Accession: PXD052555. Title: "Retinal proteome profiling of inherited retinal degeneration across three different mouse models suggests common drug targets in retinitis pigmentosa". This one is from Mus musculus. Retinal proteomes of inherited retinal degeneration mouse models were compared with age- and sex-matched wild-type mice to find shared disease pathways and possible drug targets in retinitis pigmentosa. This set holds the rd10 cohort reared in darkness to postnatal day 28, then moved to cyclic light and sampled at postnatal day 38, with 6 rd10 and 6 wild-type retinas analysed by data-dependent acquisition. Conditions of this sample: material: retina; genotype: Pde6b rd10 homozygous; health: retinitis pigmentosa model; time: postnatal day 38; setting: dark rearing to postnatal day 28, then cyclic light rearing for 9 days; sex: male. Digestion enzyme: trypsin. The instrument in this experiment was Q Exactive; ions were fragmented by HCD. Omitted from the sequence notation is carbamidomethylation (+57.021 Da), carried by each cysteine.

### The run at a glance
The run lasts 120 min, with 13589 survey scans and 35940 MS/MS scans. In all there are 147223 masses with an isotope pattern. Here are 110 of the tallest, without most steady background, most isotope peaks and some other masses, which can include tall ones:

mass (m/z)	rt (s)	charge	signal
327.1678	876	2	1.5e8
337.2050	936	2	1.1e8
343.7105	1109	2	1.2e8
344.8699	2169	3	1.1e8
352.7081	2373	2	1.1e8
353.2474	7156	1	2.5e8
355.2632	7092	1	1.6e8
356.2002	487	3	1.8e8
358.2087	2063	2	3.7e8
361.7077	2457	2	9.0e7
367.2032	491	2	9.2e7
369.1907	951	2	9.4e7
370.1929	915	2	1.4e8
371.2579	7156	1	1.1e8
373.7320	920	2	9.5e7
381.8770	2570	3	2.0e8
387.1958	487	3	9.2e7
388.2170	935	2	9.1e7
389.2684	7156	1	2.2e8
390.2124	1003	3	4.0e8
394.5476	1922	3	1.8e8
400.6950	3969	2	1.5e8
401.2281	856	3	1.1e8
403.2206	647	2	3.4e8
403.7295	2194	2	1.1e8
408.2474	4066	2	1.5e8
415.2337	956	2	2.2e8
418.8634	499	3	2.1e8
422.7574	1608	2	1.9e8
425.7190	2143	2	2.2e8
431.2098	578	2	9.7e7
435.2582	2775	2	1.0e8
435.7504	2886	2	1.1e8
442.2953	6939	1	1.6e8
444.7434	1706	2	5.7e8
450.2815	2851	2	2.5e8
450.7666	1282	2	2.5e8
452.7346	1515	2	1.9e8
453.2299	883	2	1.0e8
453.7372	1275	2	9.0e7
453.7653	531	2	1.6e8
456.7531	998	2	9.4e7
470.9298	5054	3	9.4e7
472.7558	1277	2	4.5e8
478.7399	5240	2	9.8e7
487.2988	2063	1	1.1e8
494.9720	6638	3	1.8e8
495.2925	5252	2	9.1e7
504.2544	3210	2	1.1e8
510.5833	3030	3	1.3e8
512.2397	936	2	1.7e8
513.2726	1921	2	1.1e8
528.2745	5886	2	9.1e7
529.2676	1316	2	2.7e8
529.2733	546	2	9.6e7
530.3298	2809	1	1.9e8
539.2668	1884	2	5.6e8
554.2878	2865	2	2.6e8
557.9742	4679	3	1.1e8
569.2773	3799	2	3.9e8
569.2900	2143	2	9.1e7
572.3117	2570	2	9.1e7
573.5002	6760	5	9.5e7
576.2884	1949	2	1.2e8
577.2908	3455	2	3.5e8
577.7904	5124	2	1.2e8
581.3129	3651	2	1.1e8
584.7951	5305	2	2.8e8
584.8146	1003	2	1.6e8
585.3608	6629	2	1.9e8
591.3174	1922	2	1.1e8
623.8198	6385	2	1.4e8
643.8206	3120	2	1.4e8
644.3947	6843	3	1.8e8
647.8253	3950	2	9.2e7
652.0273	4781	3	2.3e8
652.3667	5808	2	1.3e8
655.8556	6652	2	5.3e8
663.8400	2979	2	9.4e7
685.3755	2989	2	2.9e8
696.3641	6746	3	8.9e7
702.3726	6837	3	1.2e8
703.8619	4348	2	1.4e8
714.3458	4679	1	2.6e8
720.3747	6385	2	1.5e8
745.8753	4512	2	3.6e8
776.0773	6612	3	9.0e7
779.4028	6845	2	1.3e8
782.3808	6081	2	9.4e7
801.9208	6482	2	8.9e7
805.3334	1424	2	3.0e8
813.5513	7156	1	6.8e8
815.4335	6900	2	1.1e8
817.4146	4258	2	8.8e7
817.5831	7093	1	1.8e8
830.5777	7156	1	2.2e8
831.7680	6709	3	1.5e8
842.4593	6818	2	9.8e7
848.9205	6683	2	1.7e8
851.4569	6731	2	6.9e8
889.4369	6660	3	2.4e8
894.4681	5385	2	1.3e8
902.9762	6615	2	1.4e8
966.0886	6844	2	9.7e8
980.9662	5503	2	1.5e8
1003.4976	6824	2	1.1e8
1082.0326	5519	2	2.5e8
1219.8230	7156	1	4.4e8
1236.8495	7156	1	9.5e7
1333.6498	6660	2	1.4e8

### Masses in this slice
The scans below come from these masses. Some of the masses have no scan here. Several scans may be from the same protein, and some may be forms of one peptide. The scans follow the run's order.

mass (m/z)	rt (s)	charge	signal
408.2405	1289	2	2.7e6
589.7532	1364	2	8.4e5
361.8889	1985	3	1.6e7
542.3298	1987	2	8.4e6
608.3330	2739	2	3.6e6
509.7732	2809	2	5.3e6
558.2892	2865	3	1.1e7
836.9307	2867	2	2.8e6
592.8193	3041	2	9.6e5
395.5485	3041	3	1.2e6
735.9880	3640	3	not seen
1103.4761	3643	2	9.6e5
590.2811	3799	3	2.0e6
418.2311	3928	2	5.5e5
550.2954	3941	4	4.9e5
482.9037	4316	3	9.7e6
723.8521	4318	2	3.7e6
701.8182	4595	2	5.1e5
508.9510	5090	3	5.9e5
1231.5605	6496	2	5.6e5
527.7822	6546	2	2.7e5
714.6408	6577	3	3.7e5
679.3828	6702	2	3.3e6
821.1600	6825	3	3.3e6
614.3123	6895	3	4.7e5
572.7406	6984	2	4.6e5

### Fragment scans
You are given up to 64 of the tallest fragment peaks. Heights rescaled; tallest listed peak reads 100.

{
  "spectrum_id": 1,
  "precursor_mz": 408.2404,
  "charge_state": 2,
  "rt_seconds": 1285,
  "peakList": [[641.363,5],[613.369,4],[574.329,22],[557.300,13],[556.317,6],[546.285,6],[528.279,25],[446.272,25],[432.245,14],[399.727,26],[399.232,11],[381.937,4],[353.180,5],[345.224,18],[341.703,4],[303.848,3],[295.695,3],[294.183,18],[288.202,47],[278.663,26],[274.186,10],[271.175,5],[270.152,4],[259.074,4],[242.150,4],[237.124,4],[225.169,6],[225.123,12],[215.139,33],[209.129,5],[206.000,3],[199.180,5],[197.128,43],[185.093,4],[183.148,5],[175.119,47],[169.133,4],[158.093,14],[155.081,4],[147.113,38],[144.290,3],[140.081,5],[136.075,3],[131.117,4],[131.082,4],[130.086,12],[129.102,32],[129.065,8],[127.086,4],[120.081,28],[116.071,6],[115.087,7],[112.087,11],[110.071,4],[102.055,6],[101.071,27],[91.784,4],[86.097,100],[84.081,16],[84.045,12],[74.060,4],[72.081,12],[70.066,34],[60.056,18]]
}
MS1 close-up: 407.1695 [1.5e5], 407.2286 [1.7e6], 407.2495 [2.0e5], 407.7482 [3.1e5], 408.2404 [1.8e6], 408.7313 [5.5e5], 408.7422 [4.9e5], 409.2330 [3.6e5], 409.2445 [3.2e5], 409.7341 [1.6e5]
Fragment assignments: 74.060 (immonium T), 84.045 (immonium Q-NH3), 86.097 (immonium L/I), 101.071 (a1+), 112.087 (immonium R-NH3), 129.065 (internal GA), 158.093 (y1-NH3+), 175.119 (y1+), 197.128 (internal LT-H2O), 215.139 (internal LT), 225.123 (b2-NH3+), 242.150 (b2+), 271.175 (y2-NH3+), 278.663 (y6-H2O++), 288.202 (y2+), 345.224 (y3+), 399.232 (precursor-H2O++), 399.727 (precursor-NH3++), 528.279 (b6+), 556.317 (y6-H2O+), 557.300 (y6-NH3+), 574.329 (y6+), 613.369 (a7+), 641.363 (b7+)
Proposed peptide: QLTGAGLR, 90%
Protein: Probable G-protein coupled receptor 45 (Gpr45, Q9EQQ4)

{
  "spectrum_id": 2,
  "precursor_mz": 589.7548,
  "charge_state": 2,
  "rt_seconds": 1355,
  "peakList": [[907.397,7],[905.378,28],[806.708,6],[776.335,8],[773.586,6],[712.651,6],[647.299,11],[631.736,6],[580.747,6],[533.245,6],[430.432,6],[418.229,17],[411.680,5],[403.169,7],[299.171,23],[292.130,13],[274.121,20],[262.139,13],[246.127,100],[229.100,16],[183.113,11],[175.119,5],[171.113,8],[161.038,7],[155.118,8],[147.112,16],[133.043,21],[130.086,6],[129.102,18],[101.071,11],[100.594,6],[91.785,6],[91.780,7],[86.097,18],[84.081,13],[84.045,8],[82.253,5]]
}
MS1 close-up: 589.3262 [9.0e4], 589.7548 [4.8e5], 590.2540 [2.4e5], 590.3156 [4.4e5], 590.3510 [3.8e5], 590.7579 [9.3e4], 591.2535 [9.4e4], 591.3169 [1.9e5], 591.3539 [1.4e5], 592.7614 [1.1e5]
Fragment assignments: 84.045 (immonium E-H2O), 84.081 (immonium K-NH3), 86.097 (immonium L/I), 129.102 (y1-H2O+), 130.086 (y1-NH3+), 133.043 (a1+), 147.112 (y1+), 246.127 (a2+), 262.139 (y2+), 274.121 (b2+), 418.229 (y4+), 580.747 (precursor-H2O++), 647.299 (y6+), 776.335 (y7+), 905.378 (y8+)
Proposed peptide: CLEENN[+0.9840]GVDK, 95%
Protein: Excitatory amino acid transporter 1 (Slc1a3, P56564) (or a close relative)

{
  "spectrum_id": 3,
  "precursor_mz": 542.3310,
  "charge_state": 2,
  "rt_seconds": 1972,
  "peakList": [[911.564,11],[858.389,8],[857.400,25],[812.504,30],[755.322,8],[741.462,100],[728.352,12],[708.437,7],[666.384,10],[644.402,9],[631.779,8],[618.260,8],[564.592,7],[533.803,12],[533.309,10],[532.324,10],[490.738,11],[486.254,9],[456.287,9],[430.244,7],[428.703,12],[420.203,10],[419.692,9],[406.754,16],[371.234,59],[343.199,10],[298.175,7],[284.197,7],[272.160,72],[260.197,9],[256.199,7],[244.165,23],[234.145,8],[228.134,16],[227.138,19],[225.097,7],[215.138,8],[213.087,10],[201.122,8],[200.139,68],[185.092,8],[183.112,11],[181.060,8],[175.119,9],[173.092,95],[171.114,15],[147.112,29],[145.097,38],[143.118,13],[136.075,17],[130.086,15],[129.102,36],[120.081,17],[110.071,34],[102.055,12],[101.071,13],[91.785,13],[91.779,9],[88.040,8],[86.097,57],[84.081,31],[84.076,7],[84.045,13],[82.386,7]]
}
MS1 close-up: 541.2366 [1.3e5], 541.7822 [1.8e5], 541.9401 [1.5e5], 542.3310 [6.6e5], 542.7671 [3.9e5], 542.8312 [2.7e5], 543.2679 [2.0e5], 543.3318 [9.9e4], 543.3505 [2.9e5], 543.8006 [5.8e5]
Fragment assignments: 84.045 (immonium E-H2O), 84.081 (immonium K-NH3), 86.097 (immonium L/I), 102.055 (immonium E), 129.102 (y1-H2O+), 130.086 (y1-NH3+), 143.118 (internal AV-CO), 145.097 (a2+), 147.112 (y1+), 171.114 (internal AV), 173.092 (b2+), 244.165 (a3+), 272.160 (b3+), 343.199 (b4+), 371.234 (y6++), 406.754 (y7++), 456.287 (y8++), 644.402 (y5+), 741.462 (y6+), 812.504 (y7+), 911.564 (y8+)
Proposed peptide: TAVAPIERVK, 99%
Protein: ADP/ATP translocase 1 (Slc25a4, P48962) (or a close relative)

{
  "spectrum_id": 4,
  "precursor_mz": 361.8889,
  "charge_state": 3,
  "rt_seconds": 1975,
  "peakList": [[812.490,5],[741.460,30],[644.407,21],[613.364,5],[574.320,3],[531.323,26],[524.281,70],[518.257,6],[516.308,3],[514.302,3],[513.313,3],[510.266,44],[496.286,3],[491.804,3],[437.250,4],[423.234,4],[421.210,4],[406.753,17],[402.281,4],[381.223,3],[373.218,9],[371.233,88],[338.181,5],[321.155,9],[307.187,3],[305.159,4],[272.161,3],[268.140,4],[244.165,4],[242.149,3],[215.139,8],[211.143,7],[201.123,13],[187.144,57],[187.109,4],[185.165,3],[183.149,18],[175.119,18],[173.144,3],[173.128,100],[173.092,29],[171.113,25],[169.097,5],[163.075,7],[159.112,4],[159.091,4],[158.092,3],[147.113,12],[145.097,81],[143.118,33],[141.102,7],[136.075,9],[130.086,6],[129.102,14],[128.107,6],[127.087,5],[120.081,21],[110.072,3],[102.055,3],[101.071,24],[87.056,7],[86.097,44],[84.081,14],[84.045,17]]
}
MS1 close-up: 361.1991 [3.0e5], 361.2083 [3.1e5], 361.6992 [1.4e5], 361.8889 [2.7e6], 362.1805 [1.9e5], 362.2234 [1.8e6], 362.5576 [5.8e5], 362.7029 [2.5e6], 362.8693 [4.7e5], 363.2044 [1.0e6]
Same neutral mass as scan 3, in a different charge state and at about the same time. Recurring here: scan 3's b2+, b3+, y1+, y5+, y6+, y6++, y7+ and y7++.
Fragment assignments: 84.045 (immonium E-H2O), 84.081 (immonium K-NH3), 86.097 (immonium L/I), 102.055 (immonium E), 129.102 (y1-H2O+), 130.086 (y1-NH3+), 145.097 (a2+), 147.113 (y1+), 173.092 (b2+), 242.149 (internal AVA), 244.165 (a3+), 272.161 (b3+), 371.233 (y6++), 402.281 (y3+), 406.753 (y7++), 491.804 (y9++), 496.286 (internal PIER), 513.313 (y4-H2O+), 514.302 (y4-NH3+), 531.323 (y4+), 644.407 (y5+), 741.460 (y6+), 812.490 (y7+)
Proposed peptide: TAVAPIERVK, 99%
Protein: ADP/ATP translocase 1 (Slc25a4, P48962) (or a close relative)

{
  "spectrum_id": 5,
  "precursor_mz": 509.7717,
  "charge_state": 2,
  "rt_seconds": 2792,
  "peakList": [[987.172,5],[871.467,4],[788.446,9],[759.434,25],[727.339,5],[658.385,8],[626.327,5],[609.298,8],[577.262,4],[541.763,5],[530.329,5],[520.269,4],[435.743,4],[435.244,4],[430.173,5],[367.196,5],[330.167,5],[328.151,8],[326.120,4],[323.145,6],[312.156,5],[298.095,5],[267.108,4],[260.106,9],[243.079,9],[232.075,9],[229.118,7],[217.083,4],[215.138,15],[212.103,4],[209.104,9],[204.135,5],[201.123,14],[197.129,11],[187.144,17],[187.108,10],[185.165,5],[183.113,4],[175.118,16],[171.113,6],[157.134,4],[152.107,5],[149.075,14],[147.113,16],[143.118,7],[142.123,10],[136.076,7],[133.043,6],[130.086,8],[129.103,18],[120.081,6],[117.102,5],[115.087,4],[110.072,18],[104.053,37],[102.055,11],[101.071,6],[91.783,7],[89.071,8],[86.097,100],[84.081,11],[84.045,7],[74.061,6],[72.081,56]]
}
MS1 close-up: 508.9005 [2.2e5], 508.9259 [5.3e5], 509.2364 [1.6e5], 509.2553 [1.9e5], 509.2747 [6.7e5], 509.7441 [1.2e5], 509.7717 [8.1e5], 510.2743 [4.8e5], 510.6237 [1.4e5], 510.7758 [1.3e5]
Fragment assignments: 74.061 (immonium T), 84.045 (immonium E-H2O), 86.097 (immonium L/I), 101.071 (immonium Q), 102.055 (immonium E), 104.053 (immonium M), 175.118 (y1+), 243.079 (b2-NH3+), 260.106 (b2+), 435.244 (y7-H2O++), 435.743 (y7-H2O++ iso1), 530.329 (y4+), 658.385 (y5+), 759.434 (y6+)
Proposed peptide: MQTQEILR, 99%
Protein: Long-chain-fatty-acid--CoA ligase 6 (Acsl6, Q91WC3)

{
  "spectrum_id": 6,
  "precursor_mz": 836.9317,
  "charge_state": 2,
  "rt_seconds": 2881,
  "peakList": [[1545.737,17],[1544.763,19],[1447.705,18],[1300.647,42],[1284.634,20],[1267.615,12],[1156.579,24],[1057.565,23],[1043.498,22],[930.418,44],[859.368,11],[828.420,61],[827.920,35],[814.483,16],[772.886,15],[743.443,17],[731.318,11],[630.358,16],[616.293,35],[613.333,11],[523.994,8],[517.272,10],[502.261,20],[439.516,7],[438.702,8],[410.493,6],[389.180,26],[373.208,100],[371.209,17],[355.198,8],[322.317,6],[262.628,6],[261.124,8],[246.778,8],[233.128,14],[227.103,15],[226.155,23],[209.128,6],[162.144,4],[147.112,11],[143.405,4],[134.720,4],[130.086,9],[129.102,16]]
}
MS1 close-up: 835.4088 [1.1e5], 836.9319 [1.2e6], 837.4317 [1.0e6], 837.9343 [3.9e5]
Fragment assignments: 129.102 (y1-H2O+), 130.086 (y1-NH3+), 147.112 (y1+), 209.128 (b2-NH3+), 226.155 (b2+), 227.103 (internal EP), 233.128 (internal PY-CO), 261.124 (internal PY), 355.198 (y3-H2O+), 371.209 (b3-H2O+), 373.208 (y3+), 389.180 (internal PYQ), 502.261 (internal PYQL), 517.272 (b4+), 613.333 (b5-NH3+), 616.293 (y5+), 630.358 (b5+), 731.318 (y6+), 743.443 (b6+), 772.886 (y13++), 814.483 (b7+), 827.920 (precursor-H2O++), 828.420 (precursor-NH3++), 859.368 (y7+), 930.418 (y8+), 1043.498 (y9+), 1057.565 (b9+), 1156.579 (y10+), 1267.615 (y11-NH3+), 1284.634 (y11+), 1300.647 (b11+), 1447.705 (y12+), 1544.763 (y13+)
Proposed peptide: KPYQLIAQDNEPEK, 99%
Protein: Excitatory amino acid transporter 1 (Slc1a3, P56564)

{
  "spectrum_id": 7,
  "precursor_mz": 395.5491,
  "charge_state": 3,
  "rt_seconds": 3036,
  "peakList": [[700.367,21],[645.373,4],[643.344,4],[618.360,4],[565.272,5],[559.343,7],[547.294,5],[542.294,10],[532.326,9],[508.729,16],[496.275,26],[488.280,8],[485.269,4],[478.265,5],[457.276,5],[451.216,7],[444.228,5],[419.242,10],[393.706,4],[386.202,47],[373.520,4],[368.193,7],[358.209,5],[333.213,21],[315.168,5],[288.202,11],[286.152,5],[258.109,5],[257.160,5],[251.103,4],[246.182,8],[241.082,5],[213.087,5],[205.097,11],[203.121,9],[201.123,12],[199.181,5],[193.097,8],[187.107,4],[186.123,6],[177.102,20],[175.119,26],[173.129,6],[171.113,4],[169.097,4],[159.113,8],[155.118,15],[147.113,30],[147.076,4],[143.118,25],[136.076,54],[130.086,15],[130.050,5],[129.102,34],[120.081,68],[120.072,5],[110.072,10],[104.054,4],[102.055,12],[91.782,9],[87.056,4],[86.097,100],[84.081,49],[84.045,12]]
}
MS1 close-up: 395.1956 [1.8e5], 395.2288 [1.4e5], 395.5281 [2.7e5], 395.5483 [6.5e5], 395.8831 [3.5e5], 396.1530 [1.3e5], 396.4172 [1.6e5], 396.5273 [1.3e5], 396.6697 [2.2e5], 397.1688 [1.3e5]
Fragment assignments: 84.045 (immonium E-H2O), 84.081 (immonium K-NH3), 102.055 (immonium E), 120.081 (immonium F), 129.102 (y1-H2O+), 130.086 (y1-NH3+), 136.076 (immonium Y), 147.113 (y1+), 169.097 (b2-NH3+), 186.123 (b2+), 246.182 (y2+), 258.109 (internal GEA), 315.168 (b3+), 333.213 (y3+), 358.209 (a4+), 368.193 (b4-H2O+), 386.202 (b4+), 457.276 (a5+), 478.265 (y4-H2O+), 485.269 (b5+), 496.275 (y4+), 542.294 (b6+), 643.344 (y5+), 700.367 (y6+)
Proposed peptide: KGEAVGFYSVK, 99%
Protein: Soluble lamin-associated protein of 75 kDa (Fam169a, Q5XG69)

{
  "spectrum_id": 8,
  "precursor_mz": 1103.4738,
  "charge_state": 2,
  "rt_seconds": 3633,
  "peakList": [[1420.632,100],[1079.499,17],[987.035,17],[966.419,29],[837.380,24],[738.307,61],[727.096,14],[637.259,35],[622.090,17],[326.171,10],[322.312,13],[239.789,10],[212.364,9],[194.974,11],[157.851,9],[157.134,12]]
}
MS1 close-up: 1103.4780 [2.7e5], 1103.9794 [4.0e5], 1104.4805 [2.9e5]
Fragment assignments: 157.134 (a2+), 637.259 (y5+), 738.307 (y6+), 837.380 (y7+), 966.419 (y8+), 1079.499 (y9+), 1420.632 (y12+)
Proposed peptide: AIEDEGGNPDEIEVTSECNK, 90%
Protein: Scaffold attachment factor B1 (Safb, D3YXK2)

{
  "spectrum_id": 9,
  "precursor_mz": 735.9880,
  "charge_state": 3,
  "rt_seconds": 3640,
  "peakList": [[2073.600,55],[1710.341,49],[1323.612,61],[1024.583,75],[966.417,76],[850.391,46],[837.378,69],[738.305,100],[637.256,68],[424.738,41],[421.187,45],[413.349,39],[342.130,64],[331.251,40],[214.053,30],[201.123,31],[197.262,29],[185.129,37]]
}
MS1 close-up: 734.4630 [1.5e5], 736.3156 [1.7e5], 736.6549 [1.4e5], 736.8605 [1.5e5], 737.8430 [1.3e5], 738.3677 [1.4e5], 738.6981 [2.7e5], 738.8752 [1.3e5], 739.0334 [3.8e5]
Same neutral mass as scan 8, in a different charge state and at about the same time. The peaks in common include scan 8's y5+, y6+, y7+ and y8+.
Fragment assignments: 185.129 (b2+), 201.123 (internal VT), 342.130 (internal PDE), 421.187 (y3+), 637.256 (y5+), 738.305 (y6+), 837.378 (y7+), 966.417 (y8+)
Proposed peptide: AIEDEGGNPDEIEVTSECNK, 90%
Protein: Scaffold attachment factor B1 (Safb, D3YXK2)

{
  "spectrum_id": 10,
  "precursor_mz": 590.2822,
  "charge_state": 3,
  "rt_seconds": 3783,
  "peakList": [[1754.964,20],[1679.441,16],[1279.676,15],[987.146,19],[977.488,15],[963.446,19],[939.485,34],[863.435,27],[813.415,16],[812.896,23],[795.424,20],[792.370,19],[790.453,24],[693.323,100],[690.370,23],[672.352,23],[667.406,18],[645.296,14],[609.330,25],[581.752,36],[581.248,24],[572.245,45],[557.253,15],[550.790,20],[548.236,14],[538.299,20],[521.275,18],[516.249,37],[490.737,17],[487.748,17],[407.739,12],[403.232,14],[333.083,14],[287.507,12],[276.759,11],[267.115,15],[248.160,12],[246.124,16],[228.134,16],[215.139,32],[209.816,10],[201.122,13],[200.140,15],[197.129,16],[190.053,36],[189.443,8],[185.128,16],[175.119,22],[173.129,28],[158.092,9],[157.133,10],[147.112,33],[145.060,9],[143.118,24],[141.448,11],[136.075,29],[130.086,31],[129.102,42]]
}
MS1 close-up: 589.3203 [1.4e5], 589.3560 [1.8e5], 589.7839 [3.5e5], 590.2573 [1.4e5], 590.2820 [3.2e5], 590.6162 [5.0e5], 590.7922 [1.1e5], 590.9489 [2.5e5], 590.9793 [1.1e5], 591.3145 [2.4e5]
Fragment assignments: 129.102 (y1-H2O+), 130.086 (y1-NH3+), 145.060 (b2+), 147.112 (y1+), 228.134 (internal GLG), 248.160 (y2+), 516.249 (b5+), 521.275 (y4+), 645.296 (b6+), 693.323 (y6+), 792.370 (b7+), 812.896 (y14++), 863.435 (y8+), 963.446 (b9+), 977.488 (y9+)
Proposed peptide: GSSQREFNGLGDCLTK, 99%
Protein: ADP/ATP translocase 1 (Slc25a4, P48962)

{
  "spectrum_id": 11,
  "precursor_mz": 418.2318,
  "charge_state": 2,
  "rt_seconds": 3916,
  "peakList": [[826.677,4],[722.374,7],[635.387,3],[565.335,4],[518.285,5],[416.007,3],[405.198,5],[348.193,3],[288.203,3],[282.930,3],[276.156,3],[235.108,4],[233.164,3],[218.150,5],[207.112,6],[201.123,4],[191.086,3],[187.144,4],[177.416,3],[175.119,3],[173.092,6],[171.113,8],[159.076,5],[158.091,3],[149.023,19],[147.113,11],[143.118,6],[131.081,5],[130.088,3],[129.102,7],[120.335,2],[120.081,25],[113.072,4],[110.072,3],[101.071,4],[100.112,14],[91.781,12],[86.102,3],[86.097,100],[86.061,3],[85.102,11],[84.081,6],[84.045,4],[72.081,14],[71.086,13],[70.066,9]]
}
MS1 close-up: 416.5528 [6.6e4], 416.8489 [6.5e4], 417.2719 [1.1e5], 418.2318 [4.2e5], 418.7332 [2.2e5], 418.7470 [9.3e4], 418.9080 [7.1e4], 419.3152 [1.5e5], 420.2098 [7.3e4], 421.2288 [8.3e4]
Fragment assignments: 84.045 (immonium E-H2O), 84.081 (immonium K-NH3), 86.097 (immonium L/I), 120.081 (immonium F), 129.102 (y1-H2O+), 130.088 (y1-NH3+), 143.118 (a2+), 147.113 (y1+), 171.113 (b2+), 276.156 (y2+), 405.198 (y3+), 518.285 (y4+), 722.374 (y6+)
Proposed peptide: LGFLEEK, 99%
Protein: A-type potassium channel modulatory protein DPP6 (Dpp6, Q9Z218)

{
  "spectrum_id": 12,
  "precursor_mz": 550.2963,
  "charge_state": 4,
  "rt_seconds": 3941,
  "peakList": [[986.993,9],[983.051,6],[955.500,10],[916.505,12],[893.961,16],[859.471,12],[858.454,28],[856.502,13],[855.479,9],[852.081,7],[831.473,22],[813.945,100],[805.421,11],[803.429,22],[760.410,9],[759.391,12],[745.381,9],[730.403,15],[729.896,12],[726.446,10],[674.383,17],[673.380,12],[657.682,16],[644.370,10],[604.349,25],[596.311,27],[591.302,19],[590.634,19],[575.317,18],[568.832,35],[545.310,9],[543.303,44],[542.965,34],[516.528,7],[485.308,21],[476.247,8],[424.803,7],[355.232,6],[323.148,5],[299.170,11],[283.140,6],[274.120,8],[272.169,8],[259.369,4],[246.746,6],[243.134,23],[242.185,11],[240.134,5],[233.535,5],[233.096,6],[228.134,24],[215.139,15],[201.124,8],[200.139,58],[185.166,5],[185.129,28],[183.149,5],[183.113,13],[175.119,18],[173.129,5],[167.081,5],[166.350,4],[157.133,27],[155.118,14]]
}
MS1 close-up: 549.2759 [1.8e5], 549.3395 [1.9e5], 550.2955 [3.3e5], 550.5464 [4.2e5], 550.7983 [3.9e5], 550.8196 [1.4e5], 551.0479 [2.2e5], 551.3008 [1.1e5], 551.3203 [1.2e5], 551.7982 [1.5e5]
Fragment assignments: 175.119 (y1+), 200.139 (a2+), 228.134 (b2+), 272.169 (y2+), 274.120 (internal LC), 283.140 (internal PAN), 299.170 (b3+), 323.148 (internal ANH), 542.965 (y15+++), 543.303 (y15+++ iso1), 568.832 (y10++), 596.311 (y16+++), 604.349 (y11++), 657.682 (y18+++), 729.896 (y13++), 730.403 (y13++ iso1), 813.945 (y15++), 893.961 (y16++)
Proposed peptide: NLALCPANHAPLREQGAIPR, 90%
Protein: Catenin beta-1 (Ctnnb1, Q02248)
Apparently also in the isolation window: ALLEVVQSGGK, charge 2, m/z 550.82; its peaks: 185.129 (b2+), 476.247 (y5+), 575.317 (y6+), 674.383 (y7+), 803.429 (y8+), 916.505 (y9+)

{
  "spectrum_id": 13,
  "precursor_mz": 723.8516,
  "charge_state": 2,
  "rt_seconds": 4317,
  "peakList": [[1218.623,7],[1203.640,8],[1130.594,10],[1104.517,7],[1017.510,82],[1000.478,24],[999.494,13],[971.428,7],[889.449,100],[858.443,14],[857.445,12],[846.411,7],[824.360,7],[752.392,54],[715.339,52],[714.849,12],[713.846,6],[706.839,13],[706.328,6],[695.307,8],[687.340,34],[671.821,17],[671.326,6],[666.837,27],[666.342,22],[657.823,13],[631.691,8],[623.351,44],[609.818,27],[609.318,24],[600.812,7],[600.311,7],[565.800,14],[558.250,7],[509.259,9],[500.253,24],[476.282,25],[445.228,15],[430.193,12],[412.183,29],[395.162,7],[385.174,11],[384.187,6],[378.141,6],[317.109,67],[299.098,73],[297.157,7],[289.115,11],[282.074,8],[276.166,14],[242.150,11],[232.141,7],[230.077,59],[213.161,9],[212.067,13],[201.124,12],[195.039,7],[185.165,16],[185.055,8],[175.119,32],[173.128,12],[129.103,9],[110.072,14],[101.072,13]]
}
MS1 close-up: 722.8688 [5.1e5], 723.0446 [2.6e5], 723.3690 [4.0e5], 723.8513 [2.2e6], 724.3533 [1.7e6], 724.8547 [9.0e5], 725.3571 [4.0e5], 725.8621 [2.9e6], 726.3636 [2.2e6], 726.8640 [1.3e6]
Fragment assignments: 101.072 (immonium Q), 110.072 (immonium H), 173.128 (internal SI-CO), 175.119 (y1+), 201.124 (internal SI), 212.067 (b2-H2O+), 230.077 (b2+), 242.150 (internal IQ), 276.166 (y2+), 289.115 (a3+), 299.098 (b3-H2O+), 317.109 (b3+), 412.183 (b4-H2O+), 430.193 (b4+), 445.228 (y7++), 476.282 (y4+), 500.253 (y8-H2O++), 509.259 (y8++), 558.250 (b5+), 565.800 (y9++), 600.311 (y10-H2O++), 600.812 (y10-H2O++ iso1), 609.318 (y10++), 609.818 (y10++ iso1), 623.351 (y5+), 657.823 (y11-NH3++), 666.342 (y11++), 695.307 (b6+), 714.849 (precursor-H2O++), 715.339 (precursor-NH3++), 752.392 (y6+), 824.360 (b7+), 889.449 (y7+), 971.428 (b8+), 999.494 (y8-H2O+), 1000.478 (y8-NH3+), 1017.510 (y8+), 1130.594 (y9+)
Proposed peptide: DNSIQHEFSLTR, 99%
Protein: Thy-1 membrane glycoprotein (Thy1, P01831)

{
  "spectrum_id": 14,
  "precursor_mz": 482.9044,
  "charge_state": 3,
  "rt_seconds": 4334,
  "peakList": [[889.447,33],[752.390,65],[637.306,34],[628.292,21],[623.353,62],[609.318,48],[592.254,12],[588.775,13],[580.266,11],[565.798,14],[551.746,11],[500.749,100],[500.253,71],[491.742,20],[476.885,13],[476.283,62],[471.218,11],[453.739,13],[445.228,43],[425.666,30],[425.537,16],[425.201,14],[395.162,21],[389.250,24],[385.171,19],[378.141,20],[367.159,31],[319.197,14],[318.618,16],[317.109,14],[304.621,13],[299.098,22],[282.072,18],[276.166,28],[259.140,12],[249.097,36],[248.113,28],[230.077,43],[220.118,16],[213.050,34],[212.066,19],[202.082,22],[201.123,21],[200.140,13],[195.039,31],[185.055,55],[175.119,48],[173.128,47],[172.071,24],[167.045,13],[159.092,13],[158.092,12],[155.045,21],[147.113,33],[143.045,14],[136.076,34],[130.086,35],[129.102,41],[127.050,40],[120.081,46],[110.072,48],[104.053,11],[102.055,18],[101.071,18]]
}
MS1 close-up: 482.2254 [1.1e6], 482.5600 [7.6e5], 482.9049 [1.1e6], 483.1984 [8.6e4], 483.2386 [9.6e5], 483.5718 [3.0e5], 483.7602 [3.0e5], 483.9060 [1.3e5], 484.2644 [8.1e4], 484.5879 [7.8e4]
The same neutral mass as scan 13, in a different charge state and at about the same time. Recurring here: scan 13's y2+, y4+, y5+, y6+, y7+, y7++, y9++ and y10++.
Fragment assignments: 101.071 (immonium Q), 102.055 (immonium E), 110.072 (immonium H), 120.081 (immonium F), 158.092 (y1-NH3+), 173.128 (internal SI-CO), 175.119 (y1+), 201.123 (internal SI), 202.082 (a2+), 212.066 (b2-H2O+), 213.050 (b2-NH3+), 230.077 (b2+), 259.140 (y2-NH3+), 276.166 (y2+), 299.098 (b3-H2O+), 317.109 (b3+), 389.250 (y3+), 445.228 (y7++), 476.283 (y4+), 500.253 (y8-H2O++), 500.749 (y8-NH3++), 565.798 (y9++), 609.318 (y10++), 623.353 (y5+), 628.292 (b11-NH3++), 752.390 (y6+), 889.447 (y7+)
Proposed peptide: DNSIQHEFSLTR, 99%
Protein: Thy-1 membrane glycoprotein (Thy1, P01831)

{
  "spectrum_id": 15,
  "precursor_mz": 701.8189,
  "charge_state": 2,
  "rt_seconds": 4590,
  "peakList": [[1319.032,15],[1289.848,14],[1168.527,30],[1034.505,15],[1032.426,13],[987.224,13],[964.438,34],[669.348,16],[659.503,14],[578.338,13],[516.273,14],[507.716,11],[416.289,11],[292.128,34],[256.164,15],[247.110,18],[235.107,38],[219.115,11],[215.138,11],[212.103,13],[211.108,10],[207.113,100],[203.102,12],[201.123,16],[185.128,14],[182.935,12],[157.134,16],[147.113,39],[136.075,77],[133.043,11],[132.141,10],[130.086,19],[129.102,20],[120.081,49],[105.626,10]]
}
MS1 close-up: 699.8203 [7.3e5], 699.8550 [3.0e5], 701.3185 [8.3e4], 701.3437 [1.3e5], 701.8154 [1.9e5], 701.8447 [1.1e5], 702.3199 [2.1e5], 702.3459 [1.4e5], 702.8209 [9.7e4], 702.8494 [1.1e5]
Fragment assignments: 120.081 (immonium F), 129.102 (y1-H2O+), 130.086 (y1-NH3+), 133.043 (immonium C(cam)), 136.075 (immonium Y), 147.113 (y1+), 207.113 (a2+), 235.107 (b2+), 292.128 (b3+), 416.289 (y4+), 964.438 (y9+), 1168.527 (y11+)
Proposed peptide: AYGFSCDGEGVLK, 90%
Protein: Protein C10 (Grcc10, O35127)

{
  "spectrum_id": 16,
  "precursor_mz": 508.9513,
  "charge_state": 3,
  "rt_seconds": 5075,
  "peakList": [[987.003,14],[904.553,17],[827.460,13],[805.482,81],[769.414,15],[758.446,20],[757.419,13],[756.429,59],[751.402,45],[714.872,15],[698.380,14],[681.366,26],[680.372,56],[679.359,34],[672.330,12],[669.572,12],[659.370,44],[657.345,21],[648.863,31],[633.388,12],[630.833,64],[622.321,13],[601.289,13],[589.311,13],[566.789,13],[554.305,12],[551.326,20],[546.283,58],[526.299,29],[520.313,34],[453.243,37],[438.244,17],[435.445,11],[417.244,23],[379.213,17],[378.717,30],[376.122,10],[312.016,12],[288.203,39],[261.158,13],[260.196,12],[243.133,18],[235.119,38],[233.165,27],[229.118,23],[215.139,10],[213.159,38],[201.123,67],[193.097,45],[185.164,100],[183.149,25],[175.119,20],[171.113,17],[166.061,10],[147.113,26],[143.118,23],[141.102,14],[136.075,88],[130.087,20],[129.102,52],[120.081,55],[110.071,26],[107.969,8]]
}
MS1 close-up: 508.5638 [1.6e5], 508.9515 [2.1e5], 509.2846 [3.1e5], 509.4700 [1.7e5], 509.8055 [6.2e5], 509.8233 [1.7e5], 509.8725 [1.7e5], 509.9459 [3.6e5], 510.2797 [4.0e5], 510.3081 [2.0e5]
Fragment assignments: 175.119 (y1+), 201.123 (a2+), 229.118 (b2+), 288.203 (y2+), 378.717 (y6++), 417.244 (y3+), 438.244 (b4-H2O+), 526.299 (y9-H2O++), 546.283 (y4+), 551.326 (b5-H2O+), 648.863 (y11++), 659.370 (y5+), 680.372 (b6-H2O+), 681.366 (b6-NH3+), 698.380 (b6+), 751.402 (b7-H2O+), 756.429 (y6+), 769.414 (b7+), 827.460 (y7+)
Proposed peptide: EVARLEAPLEELR, 99%
Protein: 26S proteasome non-ATPase regulatory subunit 5 (Psmd5, Q8BJY1)

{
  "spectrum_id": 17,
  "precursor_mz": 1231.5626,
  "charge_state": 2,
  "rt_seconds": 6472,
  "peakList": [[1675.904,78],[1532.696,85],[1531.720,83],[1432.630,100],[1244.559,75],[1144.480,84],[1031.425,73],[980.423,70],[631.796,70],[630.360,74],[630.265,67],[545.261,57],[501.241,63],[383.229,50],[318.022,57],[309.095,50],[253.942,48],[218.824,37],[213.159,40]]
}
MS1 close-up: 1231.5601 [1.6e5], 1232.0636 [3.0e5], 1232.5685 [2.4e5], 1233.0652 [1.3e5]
Fragment assignments: 213.159 (b2+), 383.229 (b4-H2O+), 501.241 (y4-CH4SO+), 980.423 (y8+), 1031.425 (y17++), 1244.559 (y10+), 1432.630 (y12+)
Proposed peptide: LVTSPCCIVTSTYGWTANM[+15.9949]ER, 35%; else LVTSPCCIVTSTYGW[+15.9949]TANMER, 5%
Same sequence; the site is what is uncertain.
Protein: Heat shock protein HSP 90-alpha (Hsp90aa1, P07901), if the peptide is right

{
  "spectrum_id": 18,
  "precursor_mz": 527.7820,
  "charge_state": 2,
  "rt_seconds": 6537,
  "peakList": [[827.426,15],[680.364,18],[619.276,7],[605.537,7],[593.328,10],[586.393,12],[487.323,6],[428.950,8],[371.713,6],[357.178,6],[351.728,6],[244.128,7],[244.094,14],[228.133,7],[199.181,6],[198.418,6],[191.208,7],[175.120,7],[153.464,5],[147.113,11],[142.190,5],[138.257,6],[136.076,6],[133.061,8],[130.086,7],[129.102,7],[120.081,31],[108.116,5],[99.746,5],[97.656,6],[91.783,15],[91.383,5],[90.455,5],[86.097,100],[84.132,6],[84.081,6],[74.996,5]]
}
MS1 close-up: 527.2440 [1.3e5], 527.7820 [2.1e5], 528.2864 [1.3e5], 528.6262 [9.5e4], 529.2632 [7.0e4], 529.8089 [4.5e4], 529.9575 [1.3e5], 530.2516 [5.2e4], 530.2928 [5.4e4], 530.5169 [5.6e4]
Fragment assignments: 84.081 (immonium K-NH3), 86.097 (immonium L/I), 120.081 (immonium F), 129.102 (y1-H2O+), 130.086 (y1-NH3+), 147.113 (y1+), 228.133 (b3+), 593.328 (y5+), 680.364 (y6+), 827.426 (y7+)
Proposed peptide: GGIFSADFLK, 90%
Protein: BCL2/adenovirus E1B 19 kDa protein-interacting protein 3 (Bnip3, O55003)

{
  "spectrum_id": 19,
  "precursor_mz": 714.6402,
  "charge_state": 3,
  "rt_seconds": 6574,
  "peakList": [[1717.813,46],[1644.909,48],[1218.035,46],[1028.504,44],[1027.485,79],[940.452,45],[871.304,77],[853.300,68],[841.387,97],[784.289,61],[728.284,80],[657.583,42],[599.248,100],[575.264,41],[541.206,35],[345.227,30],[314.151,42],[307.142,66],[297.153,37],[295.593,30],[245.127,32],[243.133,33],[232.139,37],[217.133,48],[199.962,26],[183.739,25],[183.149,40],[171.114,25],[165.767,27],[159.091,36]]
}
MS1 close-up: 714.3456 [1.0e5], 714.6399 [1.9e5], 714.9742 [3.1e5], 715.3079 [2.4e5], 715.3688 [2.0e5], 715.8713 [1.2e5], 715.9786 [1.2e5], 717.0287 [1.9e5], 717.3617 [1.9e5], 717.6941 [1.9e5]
Fragment assignments: 159.091 (immonium W), 217.133 (internal PF-CO), 243.133 (internal IE), 245.127 (internal PF), 307.142 (y2+), 599.248 (y4+), 728.284 (y5+), 784.289 (b6+), 841.387 (y6+), 853.300 (b7-H2O+), 871.304 (b7+), 940.452 (y7+), 1027.485 (y8+)
Proposed peptide: DHCQWGSPFSVIEYECK, 99%
Protein: CB1 cannabinoid receptor-interacting protein 1 (Cnrip1, Q5M8N0)

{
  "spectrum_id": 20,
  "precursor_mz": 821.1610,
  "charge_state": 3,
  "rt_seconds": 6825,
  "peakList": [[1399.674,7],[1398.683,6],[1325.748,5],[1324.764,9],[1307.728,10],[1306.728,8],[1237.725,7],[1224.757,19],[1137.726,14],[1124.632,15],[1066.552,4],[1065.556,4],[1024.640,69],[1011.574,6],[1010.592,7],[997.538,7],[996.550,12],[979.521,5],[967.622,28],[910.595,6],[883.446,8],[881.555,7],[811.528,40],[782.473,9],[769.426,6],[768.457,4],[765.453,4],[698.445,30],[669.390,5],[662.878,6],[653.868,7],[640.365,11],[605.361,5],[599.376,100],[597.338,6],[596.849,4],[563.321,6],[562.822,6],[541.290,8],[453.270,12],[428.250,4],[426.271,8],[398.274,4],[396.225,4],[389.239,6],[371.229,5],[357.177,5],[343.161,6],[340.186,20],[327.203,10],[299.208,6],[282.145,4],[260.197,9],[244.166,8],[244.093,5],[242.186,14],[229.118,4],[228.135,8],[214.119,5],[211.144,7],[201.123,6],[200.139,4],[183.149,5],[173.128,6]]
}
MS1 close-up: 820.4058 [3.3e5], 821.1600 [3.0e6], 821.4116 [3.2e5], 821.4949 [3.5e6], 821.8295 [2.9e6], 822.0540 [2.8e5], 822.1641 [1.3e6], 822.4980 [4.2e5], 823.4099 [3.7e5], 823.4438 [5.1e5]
Fragment assignments: 173.128 (internal IS-CO), 183.149 (internal PL-CO), 200.139 (internal QV-CO), 201.123 (internal IS), 211.144 (internal PL), 214.119 (internal GGV), 228.135 (internal QV), 229.118 (internal VE), 242.186 (b2+), 244.093 (internal EN), 260.197 (y2+), 327.203 (internal KPT), 340.186 (internal PLE), 343.161 (internal VEN), 357.177 (internal QVE), 371.229 (y3-H2O+), 389.239 (y3+), 428.250 (internal KPTT), 453.270 (internal PLEL), 562.822 (b10++), 563.321 (b10++ iso1), 599.376 (y5+), 640.365 (internal PTTLQV), 653.868 (b12-H2O++), 662.878 (b12++), 698.445 (y6+), 765.453 (b7-NH3+), 782.473 (b7+), 811.528 (y7+), 881.555 (b8+), 910.595 (y8+), 967.622 (y9+), 1010.592 (b9+), 1024.640 (y10+), 1124.632 (b10+), 1137.726 (y11+), 1224.757 (y12+), 1237.725 (b11+), 1306.728 (b12-H2O+), 1307.728 (b12-NH3+)
Proposed peptide: IKPTTLQVENISIGGVLVPLELK, 99%
Protein: CB1 cannabinoid receptor-interacting protein 1 (Cnrip1, Q5M8N0)

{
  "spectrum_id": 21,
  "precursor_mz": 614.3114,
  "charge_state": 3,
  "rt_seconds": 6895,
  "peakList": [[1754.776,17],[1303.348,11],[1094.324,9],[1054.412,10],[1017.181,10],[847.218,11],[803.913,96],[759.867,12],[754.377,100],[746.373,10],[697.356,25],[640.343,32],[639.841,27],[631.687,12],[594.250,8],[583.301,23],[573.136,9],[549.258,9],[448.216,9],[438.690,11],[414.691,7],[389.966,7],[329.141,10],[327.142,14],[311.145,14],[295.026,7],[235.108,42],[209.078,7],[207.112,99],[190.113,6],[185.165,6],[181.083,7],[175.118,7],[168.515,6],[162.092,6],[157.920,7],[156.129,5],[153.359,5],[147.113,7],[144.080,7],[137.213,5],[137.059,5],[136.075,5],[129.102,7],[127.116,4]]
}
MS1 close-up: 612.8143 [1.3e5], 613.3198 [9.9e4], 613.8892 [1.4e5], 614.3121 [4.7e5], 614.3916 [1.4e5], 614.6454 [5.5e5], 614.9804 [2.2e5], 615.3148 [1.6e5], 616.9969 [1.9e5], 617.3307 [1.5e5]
Fragment assignments: 175.118 (y1+), 207.112 (a2+), 235.108 (b2+), 448.216 (b4+), 549.258 (y5+), 583.301 (y10++), 639.841 (y11++), 640.343 (y11++ iso1), 697.356 (y12++), 754.377 (y13++), 803.913 (y14++)
Proposed peptide: SFVNDIFERIASEASR, 90%
Protein: Histone H2B type 1-F/J/L (H2bc7, P10853) (or a close relative)

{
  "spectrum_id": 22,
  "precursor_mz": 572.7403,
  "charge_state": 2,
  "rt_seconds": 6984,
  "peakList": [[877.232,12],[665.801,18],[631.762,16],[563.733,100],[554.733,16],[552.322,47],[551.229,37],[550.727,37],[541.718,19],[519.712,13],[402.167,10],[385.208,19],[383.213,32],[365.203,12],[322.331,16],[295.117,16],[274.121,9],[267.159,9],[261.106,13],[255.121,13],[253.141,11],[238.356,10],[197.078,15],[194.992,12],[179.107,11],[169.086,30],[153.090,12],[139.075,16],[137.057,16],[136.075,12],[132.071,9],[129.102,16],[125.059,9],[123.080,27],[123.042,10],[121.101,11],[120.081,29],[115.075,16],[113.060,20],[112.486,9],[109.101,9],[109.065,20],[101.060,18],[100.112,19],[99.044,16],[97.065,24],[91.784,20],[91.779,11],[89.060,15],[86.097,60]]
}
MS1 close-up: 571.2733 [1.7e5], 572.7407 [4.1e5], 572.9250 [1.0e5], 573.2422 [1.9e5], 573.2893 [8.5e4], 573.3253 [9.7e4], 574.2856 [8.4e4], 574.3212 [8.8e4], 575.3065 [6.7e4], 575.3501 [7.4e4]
Fragment assignments: nothing assigned
Proposed peptide: not identified

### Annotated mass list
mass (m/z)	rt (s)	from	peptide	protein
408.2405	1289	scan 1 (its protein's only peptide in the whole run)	QLTGAGLR	Gpr45 (rests on one peptide)
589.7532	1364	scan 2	CLEENN[+0.9840]GVDK	Slc1a3 (or a close relative)
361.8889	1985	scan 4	TAVAPIERVK	Slc25a4 (or a close relative)
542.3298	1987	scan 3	TAVAPIERVK	Slc25a4 (or a close relative)
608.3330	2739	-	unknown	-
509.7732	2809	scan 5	MQTQEILR	Acsl6
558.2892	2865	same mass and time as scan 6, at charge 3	KPYQLIAQDNEPEK	Slc1a3
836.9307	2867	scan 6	KPYQLIAQDNEPEK	Slc1a3
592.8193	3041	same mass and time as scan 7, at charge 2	KGEAVGFYSVK	Fam169a
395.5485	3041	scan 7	KGEAVGFYSVK	Fam169a
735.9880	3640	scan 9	AIEDEGGNPDEIEVTSECNK	Safb
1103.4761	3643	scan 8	AIEDEGGNPDEIEVTSECNK	Safb
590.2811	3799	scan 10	GSSQREFNGLGDCLTK	Slc25a4
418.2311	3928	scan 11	LGFLEEK	Dpp6
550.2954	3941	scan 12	NLALCPANHAPLREQGAIPR	Ctnnb1
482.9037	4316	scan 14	DNSIQHEFSLTR	Thy1
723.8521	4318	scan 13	DNSIQHEFSLTR	Thy1
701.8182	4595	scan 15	AYGFSCDGEGVLK	Grcc10
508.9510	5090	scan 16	EVARLEAPLEELR	Psmd5
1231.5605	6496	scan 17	LVTSPCCIVTSTYGWTANM[+15.9949]ER (only a guess)	Hsp90aa1, if the peptide is right
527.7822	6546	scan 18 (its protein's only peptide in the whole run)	GGIFSADFLK	Bnip3 (rests on one peptide)
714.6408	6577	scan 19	DHCQWGSPFSVIEYECK	Cnrip1
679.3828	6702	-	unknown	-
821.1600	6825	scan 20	IKPTTLQVENISIGGVLVPLELK	Cnrip1
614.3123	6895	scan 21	SFVNDIFERIASEASR	H2bc7 (or a close relative)
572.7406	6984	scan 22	unknown	-

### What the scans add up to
- Scans 2 and 6: 2 peptides of Excitatory amino acid transporter 1 (Slc1a3, P56564). These scans cover residues 375-384 and 521-534 of its 543 residues. 1 of the peptides could also come from a close relative.
- Scans 3, 4 and 10: 2 peptides of ADP/ATP translocase 1 (Slc25a4, P48962). These scans cover residues 24-33 and 148-163 of its 298 residues. 1 of the peptides could also come from a close relative.
- Scans 19 and 20: 2 peptides of CB1 cannabinoid receptor-interacting protein 1 (Cnrip1, Q5M8N0). These scans cover residues 52-74 and 132-148 of its 164 residues.